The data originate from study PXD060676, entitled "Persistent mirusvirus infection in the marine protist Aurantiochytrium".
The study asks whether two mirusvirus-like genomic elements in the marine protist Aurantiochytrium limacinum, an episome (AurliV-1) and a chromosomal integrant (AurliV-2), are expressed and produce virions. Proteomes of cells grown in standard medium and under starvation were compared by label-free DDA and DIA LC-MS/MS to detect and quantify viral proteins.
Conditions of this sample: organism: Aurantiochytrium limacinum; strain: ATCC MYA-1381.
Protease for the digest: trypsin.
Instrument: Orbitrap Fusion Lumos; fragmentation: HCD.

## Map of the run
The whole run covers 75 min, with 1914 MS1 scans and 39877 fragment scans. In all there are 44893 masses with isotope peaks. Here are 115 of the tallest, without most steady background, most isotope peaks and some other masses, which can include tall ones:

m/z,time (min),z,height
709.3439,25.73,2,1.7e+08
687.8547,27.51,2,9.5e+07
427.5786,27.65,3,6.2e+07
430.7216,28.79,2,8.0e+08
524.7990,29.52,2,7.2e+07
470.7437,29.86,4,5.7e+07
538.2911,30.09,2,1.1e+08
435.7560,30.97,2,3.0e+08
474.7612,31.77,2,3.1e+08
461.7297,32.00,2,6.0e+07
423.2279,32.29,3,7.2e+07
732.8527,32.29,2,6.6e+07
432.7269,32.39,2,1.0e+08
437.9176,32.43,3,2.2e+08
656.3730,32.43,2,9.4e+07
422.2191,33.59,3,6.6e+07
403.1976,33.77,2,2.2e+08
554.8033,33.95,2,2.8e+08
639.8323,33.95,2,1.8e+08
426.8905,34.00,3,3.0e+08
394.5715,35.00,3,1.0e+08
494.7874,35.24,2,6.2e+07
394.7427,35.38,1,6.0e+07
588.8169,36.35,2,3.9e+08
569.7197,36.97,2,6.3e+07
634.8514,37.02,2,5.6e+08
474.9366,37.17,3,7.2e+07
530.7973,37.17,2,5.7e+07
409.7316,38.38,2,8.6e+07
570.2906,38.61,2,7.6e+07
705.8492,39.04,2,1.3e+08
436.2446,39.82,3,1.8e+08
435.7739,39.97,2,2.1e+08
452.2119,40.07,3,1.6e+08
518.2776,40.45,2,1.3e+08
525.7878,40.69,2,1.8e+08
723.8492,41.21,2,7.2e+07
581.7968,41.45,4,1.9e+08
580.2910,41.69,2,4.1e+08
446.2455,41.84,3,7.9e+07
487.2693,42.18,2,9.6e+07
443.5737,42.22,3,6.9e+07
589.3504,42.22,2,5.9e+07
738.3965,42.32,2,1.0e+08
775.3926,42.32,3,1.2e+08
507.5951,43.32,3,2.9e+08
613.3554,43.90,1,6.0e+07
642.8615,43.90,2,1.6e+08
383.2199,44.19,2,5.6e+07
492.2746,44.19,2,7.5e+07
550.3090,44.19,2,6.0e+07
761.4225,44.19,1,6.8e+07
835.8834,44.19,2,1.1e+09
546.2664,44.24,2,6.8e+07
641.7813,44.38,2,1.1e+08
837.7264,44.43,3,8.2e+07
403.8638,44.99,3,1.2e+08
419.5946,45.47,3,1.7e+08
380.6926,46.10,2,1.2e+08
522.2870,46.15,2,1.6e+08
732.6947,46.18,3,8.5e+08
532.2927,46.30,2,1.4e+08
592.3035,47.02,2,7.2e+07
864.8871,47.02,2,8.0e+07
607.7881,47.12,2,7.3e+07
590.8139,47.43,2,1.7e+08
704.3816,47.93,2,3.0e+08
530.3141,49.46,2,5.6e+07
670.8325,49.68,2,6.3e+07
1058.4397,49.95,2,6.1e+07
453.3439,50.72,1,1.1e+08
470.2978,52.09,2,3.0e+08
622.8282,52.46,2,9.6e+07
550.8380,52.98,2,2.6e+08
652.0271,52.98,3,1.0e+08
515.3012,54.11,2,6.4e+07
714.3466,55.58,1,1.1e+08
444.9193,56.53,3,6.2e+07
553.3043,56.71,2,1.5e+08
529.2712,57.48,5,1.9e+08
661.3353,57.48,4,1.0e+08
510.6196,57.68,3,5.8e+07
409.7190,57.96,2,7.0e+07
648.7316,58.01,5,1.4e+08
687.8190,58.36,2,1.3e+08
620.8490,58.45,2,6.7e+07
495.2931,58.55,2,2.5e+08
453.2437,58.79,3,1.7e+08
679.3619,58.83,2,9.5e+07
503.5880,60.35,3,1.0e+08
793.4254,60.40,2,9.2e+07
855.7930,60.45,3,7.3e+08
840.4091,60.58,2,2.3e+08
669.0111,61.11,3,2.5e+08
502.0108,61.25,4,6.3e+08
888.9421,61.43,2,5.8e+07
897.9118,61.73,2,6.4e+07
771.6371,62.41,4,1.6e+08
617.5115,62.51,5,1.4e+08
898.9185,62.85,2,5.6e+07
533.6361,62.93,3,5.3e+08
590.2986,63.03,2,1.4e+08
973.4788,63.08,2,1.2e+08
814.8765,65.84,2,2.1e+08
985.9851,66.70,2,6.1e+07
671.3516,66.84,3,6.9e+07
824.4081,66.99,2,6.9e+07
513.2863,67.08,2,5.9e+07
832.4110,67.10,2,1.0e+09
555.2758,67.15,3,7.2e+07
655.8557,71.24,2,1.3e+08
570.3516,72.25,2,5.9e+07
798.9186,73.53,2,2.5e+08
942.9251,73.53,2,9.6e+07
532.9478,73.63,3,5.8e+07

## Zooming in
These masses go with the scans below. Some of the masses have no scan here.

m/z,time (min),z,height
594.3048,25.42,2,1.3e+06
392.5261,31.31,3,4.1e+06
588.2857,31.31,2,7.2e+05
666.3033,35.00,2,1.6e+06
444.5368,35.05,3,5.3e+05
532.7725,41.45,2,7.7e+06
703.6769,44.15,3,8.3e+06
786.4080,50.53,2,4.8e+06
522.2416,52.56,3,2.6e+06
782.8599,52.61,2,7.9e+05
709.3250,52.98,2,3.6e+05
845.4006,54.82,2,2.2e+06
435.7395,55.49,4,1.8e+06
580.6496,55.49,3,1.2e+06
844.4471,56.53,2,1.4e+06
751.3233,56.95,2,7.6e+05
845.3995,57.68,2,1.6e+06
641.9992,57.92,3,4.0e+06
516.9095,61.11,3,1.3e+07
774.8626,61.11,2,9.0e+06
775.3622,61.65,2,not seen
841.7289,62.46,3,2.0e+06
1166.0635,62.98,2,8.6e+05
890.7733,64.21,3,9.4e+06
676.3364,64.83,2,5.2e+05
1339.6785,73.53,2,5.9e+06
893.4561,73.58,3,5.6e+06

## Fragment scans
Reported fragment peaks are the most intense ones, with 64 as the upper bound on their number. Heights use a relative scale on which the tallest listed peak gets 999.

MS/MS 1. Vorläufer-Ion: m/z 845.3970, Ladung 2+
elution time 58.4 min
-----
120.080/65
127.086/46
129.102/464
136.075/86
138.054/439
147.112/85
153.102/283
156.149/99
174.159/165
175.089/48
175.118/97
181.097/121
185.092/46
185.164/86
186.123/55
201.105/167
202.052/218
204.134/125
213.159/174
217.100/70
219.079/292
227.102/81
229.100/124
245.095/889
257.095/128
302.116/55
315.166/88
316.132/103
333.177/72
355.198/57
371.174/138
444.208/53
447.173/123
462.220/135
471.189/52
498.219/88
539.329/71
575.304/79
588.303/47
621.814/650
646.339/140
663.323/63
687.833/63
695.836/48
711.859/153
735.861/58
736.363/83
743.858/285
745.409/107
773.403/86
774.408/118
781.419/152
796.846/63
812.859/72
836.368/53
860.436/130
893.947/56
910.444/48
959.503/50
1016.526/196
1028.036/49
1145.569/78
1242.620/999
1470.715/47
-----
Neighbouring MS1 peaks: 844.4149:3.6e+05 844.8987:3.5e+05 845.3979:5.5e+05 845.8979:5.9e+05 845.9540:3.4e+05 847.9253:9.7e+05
Rank 1: AM(+15.99)PMPEGVDVAIEEGK selected as M+1
Reliability: 99%
Fragment matches: 129.102: y1-H2O+, 147.112: y1+, 186.123: y2-H2O+, 204.134: y2+, 219.079: b2+, 315.166: y3-H2O+, 316.132: b3+, 333.177: y3+, 444.208: y4-H2O+, 447.173: b4+, 462.220: y4+, 498.219: int PEGVD, 575.304: y5+, 621.814: y12++, 646.339: y6+, 735.861: y14++, 736.363: y14++ iso1, 745.409: y7+, 860.436: y8+, 959.503: y9+, 1016.526: y10+, 1145.569: y11+, 1242.620: y12+, 1470.715: y14+

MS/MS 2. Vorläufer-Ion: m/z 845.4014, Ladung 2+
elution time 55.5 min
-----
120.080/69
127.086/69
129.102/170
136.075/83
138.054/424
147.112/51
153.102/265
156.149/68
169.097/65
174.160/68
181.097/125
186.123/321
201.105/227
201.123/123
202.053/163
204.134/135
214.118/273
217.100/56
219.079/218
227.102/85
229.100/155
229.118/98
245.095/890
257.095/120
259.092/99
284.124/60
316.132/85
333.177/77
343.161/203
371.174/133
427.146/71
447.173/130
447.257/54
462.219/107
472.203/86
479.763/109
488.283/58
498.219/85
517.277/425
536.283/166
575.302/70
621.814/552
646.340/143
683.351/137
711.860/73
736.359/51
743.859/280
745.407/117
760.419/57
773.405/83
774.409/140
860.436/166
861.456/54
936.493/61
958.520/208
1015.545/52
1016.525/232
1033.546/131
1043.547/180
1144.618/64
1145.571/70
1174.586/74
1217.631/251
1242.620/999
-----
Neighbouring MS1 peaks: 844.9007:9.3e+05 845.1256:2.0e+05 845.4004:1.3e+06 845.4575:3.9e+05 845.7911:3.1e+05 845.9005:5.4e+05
Rank 1: AM(+15.99)PMPEGVDVAIEEGK selected as M+1
Reliability: 90%
Lower-ranked matches: AMPM(+15.99)PEGVDVAIEEGK selected as M+1 (prob. 10%)
These differ only in where the modification sits.
Fragment matches for the first candidate: 129.102: y1-H2O+, 147.112: y1+, 186.123: y2-H2O+, 204.134: y2+, 219.079: b2+, 284.124: int PEG, 316.132: b3+, 333.177: y3+, 447.173: b4+, 462.219: y4+, 498.219: int PEGVD, 575.302: y5+, 621.814: y12++, 646.340: y6+, 745.407: y7+, 860.436: y8+, 1016.525: y10+, 1145.571: y11+, 1242.620: y12+

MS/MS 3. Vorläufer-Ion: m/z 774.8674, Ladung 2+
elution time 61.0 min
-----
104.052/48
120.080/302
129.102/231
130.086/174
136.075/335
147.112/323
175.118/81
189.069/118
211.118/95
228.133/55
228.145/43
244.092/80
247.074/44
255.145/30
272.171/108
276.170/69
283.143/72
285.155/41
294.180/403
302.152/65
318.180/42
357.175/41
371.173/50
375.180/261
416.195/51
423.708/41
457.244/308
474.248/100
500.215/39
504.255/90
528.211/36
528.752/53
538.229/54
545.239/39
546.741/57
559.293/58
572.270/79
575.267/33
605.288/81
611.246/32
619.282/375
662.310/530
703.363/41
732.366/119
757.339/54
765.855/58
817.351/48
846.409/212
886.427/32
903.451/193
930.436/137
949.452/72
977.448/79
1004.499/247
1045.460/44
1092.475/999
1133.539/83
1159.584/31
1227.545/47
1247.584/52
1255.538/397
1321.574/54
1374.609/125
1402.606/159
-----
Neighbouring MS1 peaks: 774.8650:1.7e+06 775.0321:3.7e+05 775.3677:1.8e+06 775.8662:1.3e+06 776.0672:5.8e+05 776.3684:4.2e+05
Rank 1: ARFEDLNMDYFK
Reliability: 90%
Fragment matches: 104.052: M immonium, 120.080: F immonium, 129.102: y1-H2O+, 130.086: y1-NH3+, 136.075: Y immonium, 147.112: y1+, 211.118: b2-NH3+, 228.133: int LN, 228.145: b2+, 247.074: int MD, 276.170: y2-H2O+, 294.180: y2+, 423.708: b7++, 457.244: y3+, 504.255: b4+, 538.229: b9-NH3++, 546.741: b9++, 572.270: y4+, 619.282: b5+, 732.366: b6+, 765.855: precursor-H2O++, 817.351: y6+, 846.409: b7+, 930.436: y7+, 949.452: a8+, 977.448: b8+, 1045.460: y8+, 1092.475: b9+, 1227.545: a10+, 1255.538: b10+, 1321.574: y10+, 1374.609: a11+, 1402.606: b11+

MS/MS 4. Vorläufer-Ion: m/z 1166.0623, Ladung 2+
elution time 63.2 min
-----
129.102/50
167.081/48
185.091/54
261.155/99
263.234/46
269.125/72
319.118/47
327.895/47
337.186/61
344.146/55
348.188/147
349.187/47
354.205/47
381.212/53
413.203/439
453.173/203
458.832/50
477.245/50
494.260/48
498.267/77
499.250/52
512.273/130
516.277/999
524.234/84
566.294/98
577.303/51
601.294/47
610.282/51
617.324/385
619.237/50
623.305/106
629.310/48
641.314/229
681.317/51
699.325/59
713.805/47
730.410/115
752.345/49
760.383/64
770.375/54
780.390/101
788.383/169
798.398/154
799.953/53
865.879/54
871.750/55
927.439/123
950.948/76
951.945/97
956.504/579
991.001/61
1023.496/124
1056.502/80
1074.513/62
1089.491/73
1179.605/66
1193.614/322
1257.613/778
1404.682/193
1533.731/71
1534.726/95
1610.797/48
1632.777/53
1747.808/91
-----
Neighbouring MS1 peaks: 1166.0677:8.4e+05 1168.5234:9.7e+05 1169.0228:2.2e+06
Rank 1: ASQPSLDVEFPGM(+15.99)PELTPASNK
Reliability: 80%
Lower-ranked matches: ASQPSLDVEFP(+15.99)GMPELTPASNK (prob. 20%)
These differ only in where the modification sits.
Fragment matches for the first candidate: 129.102: y1-H2O+, 167.081: int PS-H2O, 185.091: int PS, 261.155: y2+, 269.125: b3-H2O+, 344.146: int DVE, 348.188: y3+, 413.203: int PSLD, 498.267: y5-H2O+, 499.250: y5-NH3+, 512.273: int PSLDV, 516.277: y5+, 566.294: b6-H2O+, 617.324: y6+, 629.310: y12++, 641.314: int PSLDVE, 681.317: b7-H2O+, 699.325: b7+, 730.410: y7+, 780.390: b8-H2O+, 798.398: b8+, 927.439: b9+, 956.504: y9+, 1056.502: b10-H2O+, 1074.513: b10+, 1193.614: y12-CH4SO+, 1257.613: y12+, 1404.682: y13+, 1533.731: y14+, 1534.726: y14+ iso1, 1632.777: y15+, 1747.808: y16+

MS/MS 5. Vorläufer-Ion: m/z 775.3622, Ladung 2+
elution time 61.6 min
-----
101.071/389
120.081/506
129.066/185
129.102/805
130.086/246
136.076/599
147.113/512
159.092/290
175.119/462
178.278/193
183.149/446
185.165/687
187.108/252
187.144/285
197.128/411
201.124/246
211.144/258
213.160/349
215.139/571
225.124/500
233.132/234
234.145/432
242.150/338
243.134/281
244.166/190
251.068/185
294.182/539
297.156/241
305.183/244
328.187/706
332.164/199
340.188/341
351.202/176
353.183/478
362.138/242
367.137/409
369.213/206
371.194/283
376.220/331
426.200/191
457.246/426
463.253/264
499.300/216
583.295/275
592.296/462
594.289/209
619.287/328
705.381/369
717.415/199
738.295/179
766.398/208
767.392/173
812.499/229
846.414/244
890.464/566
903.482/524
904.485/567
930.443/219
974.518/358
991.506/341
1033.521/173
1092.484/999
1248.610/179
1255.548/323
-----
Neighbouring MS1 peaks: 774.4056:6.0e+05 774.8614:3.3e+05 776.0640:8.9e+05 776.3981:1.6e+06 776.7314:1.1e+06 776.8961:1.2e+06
Rank 1: ARFEDLNMDYFK selected as M+1
Reliability: 80%
Lower-ranked matches: other (prob. 20%)
Fragment matches: 120.081: F immonium, 129.102: y1-H2O+, 130.086: y1-NH3+, 136.076: Y immonium, 147.113: y1+, 294.182: y2+, 457.246: y3+, 619.287: b5+, 846.414: b7+, 930.443: y7+, 1092.484: b9+, 1255.548: b10+

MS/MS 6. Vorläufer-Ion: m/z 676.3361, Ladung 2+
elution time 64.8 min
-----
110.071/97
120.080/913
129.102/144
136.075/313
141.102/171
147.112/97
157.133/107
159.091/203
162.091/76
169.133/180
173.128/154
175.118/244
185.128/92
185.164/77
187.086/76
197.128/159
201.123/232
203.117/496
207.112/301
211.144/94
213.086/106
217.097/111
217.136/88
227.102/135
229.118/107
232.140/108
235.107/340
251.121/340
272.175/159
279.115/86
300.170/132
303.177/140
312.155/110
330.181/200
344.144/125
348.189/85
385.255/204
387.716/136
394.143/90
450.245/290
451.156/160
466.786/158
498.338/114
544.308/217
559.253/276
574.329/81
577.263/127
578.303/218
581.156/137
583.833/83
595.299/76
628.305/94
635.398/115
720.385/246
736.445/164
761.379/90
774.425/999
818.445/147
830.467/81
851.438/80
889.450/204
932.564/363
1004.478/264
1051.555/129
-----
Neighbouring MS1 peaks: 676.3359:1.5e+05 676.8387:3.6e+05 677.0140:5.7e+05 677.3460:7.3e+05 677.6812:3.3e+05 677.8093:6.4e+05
Rank 1: FSLDDPVQFAGR
Reliability: 99%
Fragment matches: 120.080: F immonium, 175.118: y1+, 207.112: a2+, 217.097: b2-H2O+, 232.140: y2+, 235.107: b2+, 303.177: y3+, 312.155: int DPV, 330.181: b3-H2O+, 344.144: int LDD, 348.189: b3+, 387.716: y7++, 450.245: y4+, 578.303: y5+, 774.425: y7+, 889.450: y8+, 1004.478: y9+

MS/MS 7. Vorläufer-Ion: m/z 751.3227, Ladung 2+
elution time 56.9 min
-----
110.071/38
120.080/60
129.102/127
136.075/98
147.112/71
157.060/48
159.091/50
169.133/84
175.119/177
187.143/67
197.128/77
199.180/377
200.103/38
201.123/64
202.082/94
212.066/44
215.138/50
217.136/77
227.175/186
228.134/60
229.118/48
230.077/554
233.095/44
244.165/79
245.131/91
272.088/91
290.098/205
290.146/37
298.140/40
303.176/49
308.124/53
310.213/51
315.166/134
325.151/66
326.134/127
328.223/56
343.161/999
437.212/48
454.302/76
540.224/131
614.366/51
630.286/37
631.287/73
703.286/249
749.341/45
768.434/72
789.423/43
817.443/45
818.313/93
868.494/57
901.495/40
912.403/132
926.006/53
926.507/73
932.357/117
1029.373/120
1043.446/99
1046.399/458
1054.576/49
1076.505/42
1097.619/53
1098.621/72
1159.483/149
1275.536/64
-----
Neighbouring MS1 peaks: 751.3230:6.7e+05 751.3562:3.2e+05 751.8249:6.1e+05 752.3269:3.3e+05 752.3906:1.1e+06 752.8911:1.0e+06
Rank 1: NDLINNDYCFDR
Reliability: 99%
Fragment matches: 120.080: F immonium, 136.075: Y immonium, 175.119: y1+, 199.180: int LI-CO, 201.123: int DL-CO, 202.082: a2+, 212.066: b2-H2O+, 227.175: int LI, 228.134: int IN, 229.118: int DL, 230.077: b2+, 290.146: y2+, 315.166: a3+, 325.151: b3-H2O+, 326.134: b3-NH3+, 343.161: b3+, 437.212: y3+, 540.224: y4+, 703.286: y5+, 818.313: y6+, 932.357: y7+, 1029.373: y8-NH3+, 1046.399: y8+, 1159.483: y9+

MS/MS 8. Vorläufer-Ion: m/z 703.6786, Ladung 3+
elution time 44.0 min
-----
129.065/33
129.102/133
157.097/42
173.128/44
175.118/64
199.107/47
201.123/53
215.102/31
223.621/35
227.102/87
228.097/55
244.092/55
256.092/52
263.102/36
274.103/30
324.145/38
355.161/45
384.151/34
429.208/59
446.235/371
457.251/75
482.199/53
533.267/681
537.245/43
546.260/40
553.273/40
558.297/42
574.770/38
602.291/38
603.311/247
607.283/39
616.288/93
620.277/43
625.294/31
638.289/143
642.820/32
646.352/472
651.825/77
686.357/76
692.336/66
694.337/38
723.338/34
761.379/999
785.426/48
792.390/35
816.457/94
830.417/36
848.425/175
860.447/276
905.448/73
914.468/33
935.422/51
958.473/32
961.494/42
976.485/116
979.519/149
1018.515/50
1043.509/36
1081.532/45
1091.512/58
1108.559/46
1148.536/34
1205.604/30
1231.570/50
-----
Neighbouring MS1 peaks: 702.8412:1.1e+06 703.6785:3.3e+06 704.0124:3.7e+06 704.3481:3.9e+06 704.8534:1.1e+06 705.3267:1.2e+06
Rank 1: GVGGEHTPIGADGTVDISP(+15.99)SAR
Reliability: 70%
Lower-ranked matches: other (prob. 30%)
Fragment matches: 129.065: int GA, 129.102: a2+, 157.097: b2+, 173.128: int TV-CO, 175.118: y1+, 199.107: int TP, 201.123: int TV, 215.102: int VD, 223.621: y4++, 244.092: int GGE, 256.092: int DGT-H2O, 274.103: int DGT, 429.208: y4-NH3+, 446.235: y4+, 533.267: y5+, 537.245: b6+, 546.260: b12++, 574.770: b13++, 616.288: b14-H2O++, 620.277: b7-H2O+, 625.294: b14++, 638.289: b7+, 646.352: y6+, 723.338: b16-H2O++, 761.379: y7+, 830.417: b9-H2O+, 848.425: b9+, 860.447: y8+, 905.448: b10+, 958.473: b11-H2O+, 961.494: y9+, 976.485: b11+, 1018.515: y10+, 1091.512: b12+, 1148.536: b13+, 1231.570: b14-H2O+

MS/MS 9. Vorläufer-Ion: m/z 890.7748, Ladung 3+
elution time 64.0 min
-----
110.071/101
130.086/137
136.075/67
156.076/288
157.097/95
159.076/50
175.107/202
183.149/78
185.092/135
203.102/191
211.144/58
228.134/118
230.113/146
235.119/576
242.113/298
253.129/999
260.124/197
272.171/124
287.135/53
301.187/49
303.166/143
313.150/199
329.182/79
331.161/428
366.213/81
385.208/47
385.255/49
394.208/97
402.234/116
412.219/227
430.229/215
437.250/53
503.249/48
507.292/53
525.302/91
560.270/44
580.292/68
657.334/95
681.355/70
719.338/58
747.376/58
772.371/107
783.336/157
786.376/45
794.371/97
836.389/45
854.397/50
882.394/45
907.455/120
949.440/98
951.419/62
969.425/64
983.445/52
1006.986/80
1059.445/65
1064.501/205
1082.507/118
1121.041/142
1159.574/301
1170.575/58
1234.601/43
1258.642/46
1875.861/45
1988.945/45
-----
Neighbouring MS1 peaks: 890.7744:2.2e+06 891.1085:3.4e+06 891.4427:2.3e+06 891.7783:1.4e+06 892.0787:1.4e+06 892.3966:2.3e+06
Rank 1: TTGAVLDSGDGVTHTVPIYEGYALPH
Reliability: 99%
Fragment matches: 110.071: H immonium, 136.075: Y immonium, 156.076: y1+, 157.097: int GV, 159.076: int TG, 175.107: a2+, 183.149: int PI-CO, 185.092: b2-H2O+, 203.102: b2+, 211.144: int PI, 228.134: int GAV, 230.113: int TGA, 235.119: y2-H2O+, 242.113: b3-H2O+, 253.129: y2+, 260.124: b3+, 303.166: a4+, 313.150: b4-H2O+, 329.182: int TGAV, 331.161: b4+, 366.213: y3+, 402.234: a5+, 412.219: b5-H2O+, 430.229: b5+, 437.250: y4+, 503.249: int PIYE, 525.302: b6-H2O+, 560.270: int PIYEG, 580.292: y10++, 657.334: y6+, 786.376: y7+, 949.440: y8+, 1006.986: y19++, 1064.501: y20++, 1121.041: y21++, 1159.574: y10+, 1170.575: y22++, 1234.601: y24++, 1258.642: y11+

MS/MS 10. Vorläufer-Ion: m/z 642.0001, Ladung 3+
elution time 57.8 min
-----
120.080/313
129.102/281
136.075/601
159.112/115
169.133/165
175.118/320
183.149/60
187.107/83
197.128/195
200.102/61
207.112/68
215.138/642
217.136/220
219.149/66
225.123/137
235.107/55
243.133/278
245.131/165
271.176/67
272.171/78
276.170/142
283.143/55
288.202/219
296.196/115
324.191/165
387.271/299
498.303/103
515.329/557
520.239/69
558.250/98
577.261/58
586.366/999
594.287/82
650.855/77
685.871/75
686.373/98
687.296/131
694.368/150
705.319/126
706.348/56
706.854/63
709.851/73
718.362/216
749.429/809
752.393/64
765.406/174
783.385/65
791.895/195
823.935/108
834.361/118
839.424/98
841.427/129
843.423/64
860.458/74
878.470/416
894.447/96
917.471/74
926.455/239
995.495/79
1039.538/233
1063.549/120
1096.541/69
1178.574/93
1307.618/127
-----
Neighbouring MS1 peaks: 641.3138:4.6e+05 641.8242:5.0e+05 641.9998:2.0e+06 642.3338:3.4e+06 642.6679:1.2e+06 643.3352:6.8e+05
Rank 1: ELVFKEDGQEYAQVIR
Reliability: 99%
Fragment matches: 120.080: F immonium, 136.075: Y immonium, 175.118: y1+, 200.102: int AQ, 207.112: int YA-CO, 215.138: a2+, 225.123: b2-H2O+, 235.107: int YA, 243.133: b2+, 271.176: y2-NH3+, 276.170: int FK, 288.202: y2+, 324.191: b3-H2O+, 387.271: y3+, 498.303: y4-NH3+, 515.329: y4+, 520.239: int FKED, 586.366: y5+, 709.851: y12-NH3++, 718.362: y12++, 749.429: y6+, 783.385: y13-NH3++, 791.895: y13++, 841.427: y14++, 843.423: b7-H2O+, 860.458: y7-H2O+, 878.470: y7+, 1063.549: y9+, 1178.574: y10+, 1307.618: y11+

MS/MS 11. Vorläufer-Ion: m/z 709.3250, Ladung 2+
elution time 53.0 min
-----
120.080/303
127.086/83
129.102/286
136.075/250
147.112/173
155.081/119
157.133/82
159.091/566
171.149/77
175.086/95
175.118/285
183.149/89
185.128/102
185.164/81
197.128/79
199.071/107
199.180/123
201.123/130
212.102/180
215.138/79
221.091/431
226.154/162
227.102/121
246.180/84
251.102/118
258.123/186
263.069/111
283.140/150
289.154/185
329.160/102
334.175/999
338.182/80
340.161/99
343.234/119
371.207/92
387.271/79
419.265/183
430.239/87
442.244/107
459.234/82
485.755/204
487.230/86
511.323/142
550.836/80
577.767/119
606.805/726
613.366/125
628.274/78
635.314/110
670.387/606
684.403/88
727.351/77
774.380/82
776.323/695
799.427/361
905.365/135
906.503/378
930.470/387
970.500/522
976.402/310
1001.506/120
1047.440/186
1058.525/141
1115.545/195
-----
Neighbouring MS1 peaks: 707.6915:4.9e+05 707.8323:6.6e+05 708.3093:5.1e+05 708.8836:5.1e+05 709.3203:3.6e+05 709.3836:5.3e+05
Rank 1: LAWAAEPEMEDR
Reliability: 99%
Fragment matches: 157.133: a2+, 159.091: W immonium, 175.118: y1+, 185.128: b2+, 371.207: b3+, 442.244: b4+, 776.323: y6+, 905.365: y7+, 976.402: y8+, 1047.440: y9+

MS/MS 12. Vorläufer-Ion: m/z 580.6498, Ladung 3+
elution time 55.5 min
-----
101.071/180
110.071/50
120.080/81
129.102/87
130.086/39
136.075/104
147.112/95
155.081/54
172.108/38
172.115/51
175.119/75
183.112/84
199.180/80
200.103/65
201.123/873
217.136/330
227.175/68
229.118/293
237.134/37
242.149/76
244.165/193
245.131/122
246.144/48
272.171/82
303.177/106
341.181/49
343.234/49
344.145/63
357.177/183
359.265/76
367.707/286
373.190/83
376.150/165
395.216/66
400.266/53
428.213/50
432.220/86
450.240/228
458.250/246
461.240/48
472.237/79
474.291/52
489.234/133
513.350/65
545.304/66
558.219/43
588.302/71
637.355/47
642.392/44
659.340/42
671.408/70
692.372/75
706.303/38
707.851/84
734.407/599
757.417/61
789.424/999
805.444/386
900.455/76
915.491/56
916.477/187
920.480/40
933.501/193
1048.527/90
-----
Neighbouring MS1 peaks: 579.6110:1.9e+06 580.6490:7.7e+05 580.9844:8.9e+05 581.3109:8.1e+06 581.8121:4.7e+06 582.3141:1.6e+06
Rank 1: not identified

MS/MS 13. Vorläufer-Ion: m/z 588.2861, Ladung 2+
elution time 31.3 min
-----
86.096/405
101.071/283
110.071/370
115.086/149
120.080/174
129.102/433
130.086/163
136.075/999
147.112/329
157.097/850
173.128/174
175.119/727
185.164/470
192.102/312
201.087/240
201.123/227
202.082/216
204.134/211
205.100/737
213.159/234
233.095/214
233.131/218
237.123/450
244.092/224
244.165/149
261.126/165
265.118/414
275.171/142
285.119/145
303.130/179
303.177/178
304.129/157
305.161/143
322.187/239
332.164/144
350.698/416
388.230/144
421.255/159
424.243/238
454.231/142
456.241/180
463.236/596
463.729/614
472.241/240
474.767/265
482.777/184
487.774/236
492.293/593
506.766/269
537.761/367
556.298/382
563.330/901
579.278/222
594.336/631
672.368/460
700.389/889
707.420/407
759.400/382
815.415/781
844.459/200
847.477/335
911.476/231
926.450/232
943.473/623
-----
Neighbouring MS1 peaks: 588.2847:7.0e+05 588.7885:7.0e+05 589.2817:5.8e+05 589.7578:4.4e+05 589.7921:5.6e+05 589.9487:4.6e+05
Rank 1: TMQN(+0.98)HAAVFR
Reliability: 99%
Fragment matches: 101.071: Q immonium, 110.071: H immonium, 120.080: F immonium, 175.119: y1+, 205.100: a2+, 233.095: b2+, 305.161: y2-NH3+, 322.187: y2+, 350.698: y6++, 421.255: y3+, 463.729: y8-NH3++, 472.241: y8++, 492.293: y4+, 537.761: y9++, 563.330: y5+, 579.278: precursor-H2O++, 700.389: y6+, 815.415: y7+, 926.450: y8-NH3+, 943.473: y8+

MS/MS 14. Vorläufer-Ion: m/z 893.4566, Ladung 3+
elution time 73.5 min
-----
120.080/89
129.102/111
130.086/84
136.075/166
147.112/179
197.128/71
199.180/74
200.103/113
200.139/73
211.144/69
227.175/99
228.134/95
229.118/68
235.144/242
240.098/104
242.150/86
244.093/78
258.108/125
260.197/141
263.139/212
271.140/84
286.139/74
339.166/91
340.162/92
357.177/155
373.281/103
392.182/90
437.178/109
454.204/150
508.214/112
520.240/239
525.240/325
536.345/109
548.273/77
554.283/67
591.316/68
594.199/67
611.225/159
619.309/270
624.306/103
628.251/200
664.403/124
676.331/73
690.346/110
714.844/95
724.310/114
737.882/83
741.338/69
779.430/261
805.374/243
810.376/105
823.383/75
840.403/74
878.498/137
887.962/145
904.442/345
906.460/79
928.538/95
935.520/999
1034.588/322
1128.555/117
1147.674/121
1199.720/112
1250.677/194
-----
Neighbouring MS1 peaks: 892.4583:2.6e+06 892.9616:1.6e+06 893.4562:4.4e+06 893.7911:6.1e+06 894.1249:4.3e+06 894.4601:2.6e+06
Rank 1: YVEQVADVPAGNNACLVGVDQYLLK
Reliability: 99%
Fragment matches: 129.102: y1-H2O+, 130.086: y1-NH3+, 136.075: Y immonium, 147.112: y1+, 197.128: int VP, 199.180: int LL-CO, 200.139: int QV-CO, 227.175: int LL, 228.134: int QV, 229.118: int VE, 235.144: a2+, 240.098: int EQ-H2O, 244.093: int DQ, 258.108: int EQ, 260.197: y2+, 263.139: b2+, 286.139: int VAD, 339.166: int VEQ-H2O, 340.162: int PAGN, 357.177: int VEQ, 373.281: y3+, 392.182: b3+, 454.204: int PAGNN, 520.240: b4+, 525.240: int PAGNNA, 536.345: y4+, 591.316: a5+, 619.309: b5+, 664.403: y5+, 690.346: b6+, 779.430: y6+, 805.374: b7+, 878.498: y7+, 887.962: y17++, 904.442: b8+, 935.520: y8+, 1034.588: y9+, 1147.674: y10+, 1250.677: y11+

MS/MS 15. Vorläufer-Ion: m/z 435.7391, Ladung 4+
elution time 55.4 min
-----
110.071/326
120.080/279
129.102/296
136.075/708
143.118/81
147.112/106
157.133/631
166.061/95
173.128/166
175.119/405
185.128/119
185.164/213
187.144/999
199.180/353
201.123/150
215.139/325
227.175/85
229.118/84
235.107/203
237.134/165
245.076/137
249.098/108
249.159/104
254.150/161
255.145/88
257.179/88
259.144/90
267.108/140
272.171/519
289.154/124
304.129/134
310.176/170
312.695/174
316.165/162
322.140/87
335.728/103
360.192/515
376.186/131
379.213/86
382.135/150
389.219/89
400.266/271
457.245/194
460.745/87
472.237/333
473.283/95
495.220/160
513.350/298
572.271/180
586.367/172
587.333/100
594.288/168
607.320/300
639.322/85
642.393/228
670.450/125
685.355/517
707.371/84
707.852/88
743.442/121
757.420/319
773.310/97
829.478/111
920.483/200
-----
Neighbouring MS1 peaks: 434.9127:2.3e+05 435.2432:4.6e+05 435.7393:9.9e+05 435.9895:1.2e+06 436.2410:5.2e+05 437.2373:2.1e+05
Rank 1: not identified

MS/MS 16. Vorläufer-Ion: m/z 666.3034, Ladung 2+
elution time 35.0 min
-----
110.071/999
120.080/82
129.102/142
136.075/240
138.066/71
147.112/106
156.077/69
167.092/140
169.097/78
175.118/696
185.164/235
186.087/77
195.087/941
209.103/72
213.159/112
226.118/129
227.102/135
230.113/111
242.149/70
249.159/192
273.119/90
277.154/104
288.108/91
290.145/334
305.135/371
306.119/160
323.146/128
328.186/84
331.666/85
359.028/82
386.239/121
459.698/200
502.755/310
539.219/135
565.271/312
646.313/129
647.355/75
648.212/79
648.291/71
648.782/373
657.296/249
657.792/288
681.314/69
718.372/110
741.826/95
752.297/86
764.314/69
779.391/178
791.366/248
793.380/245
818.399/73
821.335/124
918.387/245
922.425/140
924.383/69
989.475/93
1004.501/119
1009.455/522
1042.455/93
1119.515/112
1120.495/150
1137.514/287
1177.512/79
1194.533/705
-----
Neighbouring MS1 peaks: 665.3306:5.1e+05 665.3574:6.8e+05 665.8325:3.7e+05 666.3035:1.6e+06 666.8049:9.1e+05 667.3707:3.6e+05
Rank 1: HGQSEFNVE(+14.02)DR
Reliability: 85%
Lower-ranked matches: other (prob. 15%)
Fragment matches: 110.071: H immonium, 120.080: F immonium, 167.092: a2+, 175.118: y1+, 186.087: int GQ, 195.087: b2+, 273.119: y2-NH3+, 290.145: y2+, 305.135: b3-H2O+, 306.119: b3-NH3+, 323.146: b3+, 539.219: b5+, 646.313: y5+, 657.296: precursor-H2O++, 657.792: precursor-NH3++, 793.380: y6+, 922.425: y7+, 1009.455: y8+, 1042.455: b9+, 1120.495: y9-NH3+, 1137.514: y9+, 1177.512: y10-NH3+, 1194.533: y10+

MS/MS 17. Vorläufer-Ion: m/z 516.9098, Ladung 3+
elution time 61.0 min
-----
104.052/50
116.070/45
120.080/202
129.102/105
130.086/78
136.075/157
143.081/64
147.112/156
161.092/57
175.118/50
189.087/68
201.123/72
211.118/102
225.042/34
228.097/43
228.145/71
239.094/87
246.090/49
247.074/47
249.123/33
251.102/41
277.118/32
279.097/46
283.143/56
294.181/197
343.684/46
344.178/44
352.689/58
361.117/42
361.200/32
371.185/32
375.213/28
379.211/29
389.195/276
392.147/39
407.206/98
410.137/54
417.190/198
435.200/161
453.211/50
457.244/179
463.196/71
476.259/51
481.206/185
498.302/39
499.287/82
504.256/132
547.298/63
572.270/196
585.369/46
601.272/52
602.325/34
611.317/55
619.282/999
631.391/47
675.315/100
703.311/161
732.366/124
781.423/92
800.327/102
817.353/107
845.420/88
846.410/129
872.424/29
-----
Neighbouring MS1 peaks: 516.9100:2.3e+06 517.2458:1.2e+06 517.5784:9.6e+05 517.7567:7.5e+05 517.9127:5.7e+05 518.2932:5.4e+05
The same neutral mass as scan 3, in a different charge state and at about the same time. Recurring here: scan 3's b5+, b6+, b7+, y1+, y2+, y3+, y4+ and y6+.
Rank 1: ARFEDLNMDYFK
Reliability: 99%
Fragment matches: 104.052: M immonium, 120.080: F immonium, 129.102: y1-H2O+, 130.086: y1-NH3+, 136.075: Y immonium, 147.112: y1+, 211.118: b2-NH3+, 228.145: b2+, 246.090: int NM, 247.074: int MD, 249.123: int FE-CO, 251.102: int DY-CO, 277.118: int FE, 279.097: int DY, 294.181: y2+, 361.117: int NMD, 375.213: b3+, 392.147: int FED, 410.137: int MDY, 457.244: y3+, 476.259: a4+, 504.256: b4+, 572.270: y4+, 601.272: b5-H2O+, 619.282: b5+, 703.311: y5+, 732.366: b6+, 800.327: y6-NH3+, 817.353: y6+, 846.410: b7+

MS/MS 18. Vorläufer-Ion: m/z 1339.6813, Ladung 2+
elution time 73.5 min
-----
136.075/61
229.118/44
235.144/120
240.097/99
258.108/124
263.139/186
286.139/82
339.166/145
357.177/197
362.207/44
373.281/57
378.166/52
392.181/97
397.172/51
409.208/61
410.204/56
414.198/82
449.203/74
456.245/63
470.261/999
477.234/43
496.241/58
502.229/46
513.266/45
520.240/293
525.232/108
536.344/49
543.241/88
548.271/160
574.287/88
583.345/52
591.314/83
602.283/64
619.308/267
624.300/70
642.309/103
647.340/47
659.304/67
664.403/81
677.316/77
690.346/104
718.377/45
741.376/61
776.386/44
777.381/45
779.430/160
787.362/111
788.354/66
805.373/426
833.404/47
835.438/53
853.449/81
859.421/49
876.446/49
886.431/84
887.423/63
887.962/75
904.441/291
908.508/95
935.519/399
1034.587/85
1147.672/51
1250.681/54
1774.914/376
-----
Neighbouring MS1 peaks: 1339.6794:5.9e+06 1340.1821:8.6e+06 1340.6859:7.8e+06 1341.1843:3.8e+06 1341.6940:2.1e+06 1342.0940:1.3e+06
The same neutral mass as scan 14, in a different charge state and at about the same time. Recurring here: that scan's y4+, y5+, y6+, y8+, y9+, y10+, y11+ and y17++.
Rank 1: YVEQVADVPAGNNACLVGVDQYLLK
Reliability: 99%
Fragment matches: 136.075: Y immonium, 229.118: int VE, 235.144: a2+, 240.097: int EQ-H2O, 258.108: int EQ, 263.139: b2+, 286.139: int VAD, 339.166: int VEQ-H2O, 357.177: int VEQ, 373.281: y3+, 392.181: b3+, 414.198: int QVAD, 456.245: int VEQV, 502.229: b4-H2O+, 520.240: b4+, 536.344: y4+, 591.314: a5+, 602.283: b5-NH3+, 619.308: b5+, 664.403: y5+, 690.346: b6+, 718.377: y13++, 777.381: a7+, 779.430: y6+, 787.362: b7-H2O+, 805.373: b7+, 876.446: a8+, 886.431: b8-H2O+, 887.962: y17++, 904.441: b8+, 935.519: y8+, 1034.587: y9+, 1147.672: y10+, 1250.681: y11+, 1774.914: y17+

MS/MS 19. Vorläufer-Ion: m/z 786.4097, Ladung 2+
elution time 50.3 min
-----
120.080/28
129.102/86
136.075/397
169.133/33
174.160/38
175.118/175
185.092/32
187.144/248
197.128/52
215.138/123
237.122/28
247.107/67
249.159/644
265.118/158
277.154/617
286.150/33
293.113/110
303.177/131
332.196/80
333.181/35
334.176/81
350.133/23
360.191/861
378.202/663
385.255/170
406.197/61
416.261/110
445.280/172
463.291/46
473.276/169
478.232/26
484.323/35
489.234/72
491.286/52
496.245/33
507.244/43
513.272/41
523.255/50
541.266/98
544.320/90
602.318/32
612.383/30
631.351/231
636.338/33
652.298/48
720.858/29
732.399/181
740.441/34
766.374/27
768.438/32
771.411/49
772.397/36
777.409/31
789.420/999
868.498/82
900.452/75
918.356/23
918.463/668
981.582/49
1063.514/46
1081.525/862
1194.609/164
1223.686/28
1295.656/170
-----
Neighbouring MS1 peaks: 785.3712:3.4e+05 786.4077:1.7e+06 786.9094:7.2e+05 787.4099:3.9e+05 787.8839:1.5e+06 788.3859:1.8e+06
Rank 1: IYTIYEGTSQIQR
Reliability: 99%
Fragment matches: 136.075: Y immonium, 175.118: y1+, 187.144: int TI-CO, 197.128: int TI-H2O, 215.138: int TI, 237.122: int YT-CO, 247.107: int YT-H2O, 249.159: a2+, 265.118: int YT, 277.154: b2+, 286.150: y2-NH3+, 293.113: int YE, 303.177: y2+, 350.133: int YEG, 360.191: b3-H2O+, 378.202: b3+, 406.197: int IYE, 416.261: y3+, 463.291: a4+, 473.276: b4-H2O+, 491.286: b4+, 507.244: int TIYE, 541.266: y9++, 544.320: y4+, 631.351: y5+, 636.338: b5-H2O+, 720.858: y12-H2O++, 732.399: y6+, 771.411: y7-H2O+, 772.397: y7-NH3+, 789.420: y7+, 900.452: y8-H2O+, 918.463: y8+, 1063.514: y9-H2O+, 1081.525: y9+, 1194.609: y10+, 1295.656: y11+

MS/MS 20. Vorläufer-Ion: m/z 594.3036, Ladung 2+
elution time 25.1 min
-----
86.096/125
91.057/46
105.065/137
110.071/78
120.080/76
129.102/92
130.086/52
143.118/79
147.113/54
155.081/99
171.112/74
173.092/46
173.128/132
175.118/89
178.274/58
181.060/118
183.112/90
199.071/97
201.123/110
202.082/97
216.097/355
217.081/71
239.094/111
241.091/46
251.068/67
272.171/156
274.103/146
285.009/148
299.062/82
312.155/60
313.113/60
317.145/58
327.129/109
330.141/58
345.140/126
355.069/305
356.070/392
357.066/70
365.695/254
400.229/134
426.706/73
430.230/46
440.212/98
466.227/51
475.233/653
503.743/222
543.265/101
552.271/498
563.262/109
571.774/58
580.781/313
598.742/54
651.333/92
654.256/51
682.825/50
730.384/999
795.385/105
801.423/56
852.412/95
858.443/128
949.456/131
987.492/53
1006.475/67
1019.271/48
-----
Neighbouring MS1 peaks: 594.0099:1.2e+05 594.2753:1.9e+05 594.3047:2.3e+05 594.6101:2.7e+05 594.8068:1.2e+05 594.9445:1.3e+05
Rank 1: LSEGAPSSVNAR
Reliability: 90%
Fragment matches: 86.096: L/I immonium, 173.128: a2+, 175.118: y1+, 183.112: b2-H2O+, 201.123: b2+, 274.103: int SEG, 312.155: b3-H2O+, 345.140: int SEGA, 365.695: y7++, 440.212: b5-H2O+, 730.384: y7+, 801.423: y8+, 858.443: y9+, 987.492: y10+

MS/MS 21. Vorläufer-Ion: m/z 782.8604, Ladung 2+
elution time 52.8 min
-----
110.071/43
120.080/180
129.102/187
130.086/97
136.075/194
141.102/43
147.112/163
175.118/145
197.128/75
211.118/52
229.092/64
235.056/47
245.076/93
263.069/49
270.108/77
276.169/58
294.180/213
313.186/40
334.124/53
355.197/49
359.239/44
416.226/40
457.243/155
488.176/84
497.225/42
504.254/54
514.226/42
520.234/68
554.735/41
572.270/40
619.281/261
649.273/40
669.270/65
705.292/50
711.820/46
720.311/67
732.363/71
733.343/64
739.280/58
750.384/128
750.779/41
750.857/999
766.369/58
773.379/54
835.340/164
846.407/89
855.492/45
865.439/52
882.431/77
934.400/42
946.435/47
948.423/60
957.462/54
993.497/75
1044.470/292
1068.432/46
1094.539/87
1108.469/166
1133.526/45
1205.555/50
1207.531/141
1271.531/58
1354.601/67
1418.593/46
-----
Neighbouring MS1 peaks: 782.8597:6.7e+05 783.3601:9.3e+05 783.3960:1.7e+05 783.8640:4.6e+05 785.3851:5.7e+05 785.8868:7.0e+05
Against scan 3, this peptide measures about 15.99 Da heavier. Shared peaks include scan 3's b4+, b5+, b6+, b7+, y1+, y2+, y3+ and y4+. Shifted by that mass, divided by the ion's charge: that scan's b9+ to 1108.469, b9++ to 554.735, b10+ to 1271.531, b11+ to 1418.593, y7+ to 946.435.
Rank 1: ARFEDLNM(+15.99)DYFK
Reliability: 99%
Fragment matches: 120.080: F immonium, 129.102: y1-H2O+, 130.086: y1-NH3+, 136.075: Y immonium, 147.112: y1+, 211.118: b2-NH3+, 276.169: y2-H2O+, 294.180: y2+, 457.243: y3+, 497.225: b8++, 504.254: b4+, 554.735: b9++, 572.270: y4+, 619.281: b5+, 732.363: b6+, 750.857: precursor-CH4SO++, 846.407: b7+, 882.431: y7-CH4SO+, 946.435: y7+, 1044.470: b9-CH4SO+, 1108.469: b9+, 1207.531: b10-CH4SO+, 1271.531: b10+, 1354.601: b11-CH4SO+, 1418.593: b11+

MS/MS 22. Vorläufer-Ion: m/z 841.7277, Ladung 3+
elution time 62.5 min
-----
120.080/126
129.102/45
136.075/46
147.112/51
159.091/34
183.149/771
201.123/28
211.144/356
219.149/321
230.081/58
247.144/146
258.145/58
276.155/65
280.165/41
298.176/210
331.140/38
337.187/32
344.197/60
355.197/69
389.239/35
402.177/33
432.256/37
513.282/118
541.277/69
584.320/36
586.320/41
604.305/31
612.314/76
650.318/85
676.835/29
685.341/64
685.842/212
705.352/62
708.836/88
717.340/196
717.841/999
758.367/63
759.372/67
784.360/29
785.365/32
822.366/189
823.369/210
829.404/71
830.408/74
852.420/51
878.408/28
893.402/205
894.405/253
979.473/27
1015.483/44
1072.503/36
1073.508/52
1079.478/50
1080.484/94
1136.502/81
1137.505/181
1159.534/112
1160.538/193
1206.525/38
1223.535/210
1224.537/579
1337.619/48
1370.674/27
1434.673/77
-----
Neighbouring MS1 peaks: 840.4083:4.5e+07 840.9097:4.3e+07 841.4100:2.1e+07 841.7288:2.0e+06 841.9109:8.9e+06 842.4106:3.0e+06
Rank 1: YM(+15.99)NTYLKPYPGYYFTGDGVTR selected as M+1
Reliability: 45%
Lower-ranked matches: YMNTYLKPYP(+15.99)GYYFTGDGVTR selected as M+1 (prob. 15%); YM(+15.99)N(+0.98)TYLKPYPGYYFTGDGVTR (prob. 5%); other (prob. 35%)
Fragment matches for the first candidate: 120.080: F immonium, 136.075: Y immonium, 432.256: y4+, 604.305: y6+, 705.352: y7+, 852.420: y8+, 1015.483: y9+, 1160.538: y10-H2O+

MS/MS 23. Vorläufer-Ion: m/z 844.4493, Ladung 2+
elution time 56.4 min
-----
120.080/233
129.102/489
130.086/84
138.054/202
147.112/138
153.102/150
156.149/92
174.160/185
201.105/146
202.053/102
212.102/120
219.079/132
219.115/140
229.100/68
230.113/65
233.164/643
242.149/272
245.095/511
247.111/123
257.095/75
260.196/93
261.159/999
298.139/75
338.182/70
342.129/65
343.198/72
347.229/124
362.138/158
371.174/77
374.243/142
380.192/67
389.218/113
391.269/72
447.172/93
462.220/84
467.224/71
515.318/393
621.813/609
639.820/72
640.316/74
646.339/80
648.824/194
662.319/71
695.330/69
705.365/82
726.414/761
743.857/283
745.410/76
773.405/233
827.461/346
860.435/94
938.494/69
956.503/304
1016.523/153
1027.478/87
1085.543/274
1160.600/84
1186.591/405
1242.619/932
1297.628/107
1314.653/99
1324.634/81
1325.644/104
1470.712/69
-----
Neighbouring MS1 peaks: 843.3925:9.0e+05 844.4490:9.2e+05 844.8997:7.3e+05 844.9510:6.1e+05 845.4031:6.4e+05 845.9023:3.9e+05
Rank 1: LFIQTEETPNPASLK
Reliability: 99%
Fragment matches: 120.080: F immonium, 129.102: y1-H2O+, 130.086: y1-NH3+, 147.112: y1+, 212.102: int PN, 230.113: int QT, 233.164: a2+, 242.149: int IQ, 260.196: y2+, 261.159: b2+, 343.198: int IQT, 347.229: y3+, 374.243: b3+, 380.192: int PNPA, 389.218: int FIQ, 467.224: int PNPAS, 515.318: y5+, 648.824: y12-H2O++, 705.365: y13-H2O++, 726.414: y7+, 827.461: y8+, 938.494: y9-H2O+, 956.503: y9+, 1085.543: y10+, 1186.591: y11+, 1297.628: y12-NH3+, 1314.653: y12+, 1324.634: b12-NH3+, 1325.644: b12-NH3+ iso1

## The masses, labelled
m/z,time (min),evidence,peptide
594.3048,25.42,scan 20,LSEGAPSSVNAR
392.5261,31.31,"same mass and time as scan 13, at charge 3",TMQN(+0.98)HAAVFR
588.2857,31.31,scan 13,TMQN(+0.98)HAAVFR
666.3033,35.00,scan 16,HGQSEFNVE(+14.02)DR
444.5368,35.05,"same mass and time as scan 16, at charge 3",HGQSEFNVE(+14.02)DR
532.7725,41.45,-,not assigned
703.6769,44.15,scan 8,GVGGEHTPIGADGTVDISP(+15.99)SAR (uncertain)
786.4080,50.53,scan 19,IYTIYEGTSQIQR
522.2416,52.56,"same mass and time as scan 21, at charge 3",ARFEDLNM(+15.99)DYFK
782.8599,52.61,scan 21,ARFEDLNM(+15.99)DYFK
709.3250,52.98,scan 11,LAWAAEPEMEDR
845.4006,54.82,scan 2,AM(+15.99)PMPEGVDVAIEEGK selected as M+1 (site uncertain)
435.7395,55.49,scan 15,not assigned
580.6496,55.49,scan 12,not assigned
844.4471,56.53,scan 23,LFIQTEETPNPASLK
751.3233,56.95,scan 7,NDLINNDYCFDR
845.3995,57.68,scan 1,AM(+15.99)PMPEGVDVAIEEGK selected as M+1
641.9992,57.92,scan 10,ELVFKEDGQEYAQVIR
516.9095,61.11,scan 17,ARFEDLNMDYFK
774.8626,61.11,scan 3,ARFEDLNMDYFK
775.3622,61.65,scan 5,ARFEDLNMDYFK selected as M+1 (uncertain)
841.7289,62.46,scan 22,YM(+15.99)NTYLKPYPGYYFTGDGVTR selected as M+1 (only a guess)
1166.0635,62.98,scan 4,ASQPSLDVEFPGM(+15.99)PELTPASNK (site uncertain)
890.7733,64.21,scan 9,TTGAVLDSGDGVTHTVPIYEGYALPH
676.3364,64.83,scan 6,FSLDDPVQFAGR
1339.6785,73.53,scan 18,YVEQVADVPAGNNACLVGVDQYLLK
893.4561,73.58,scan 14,YVEQVADVPAGNNACLVGVDQYLLK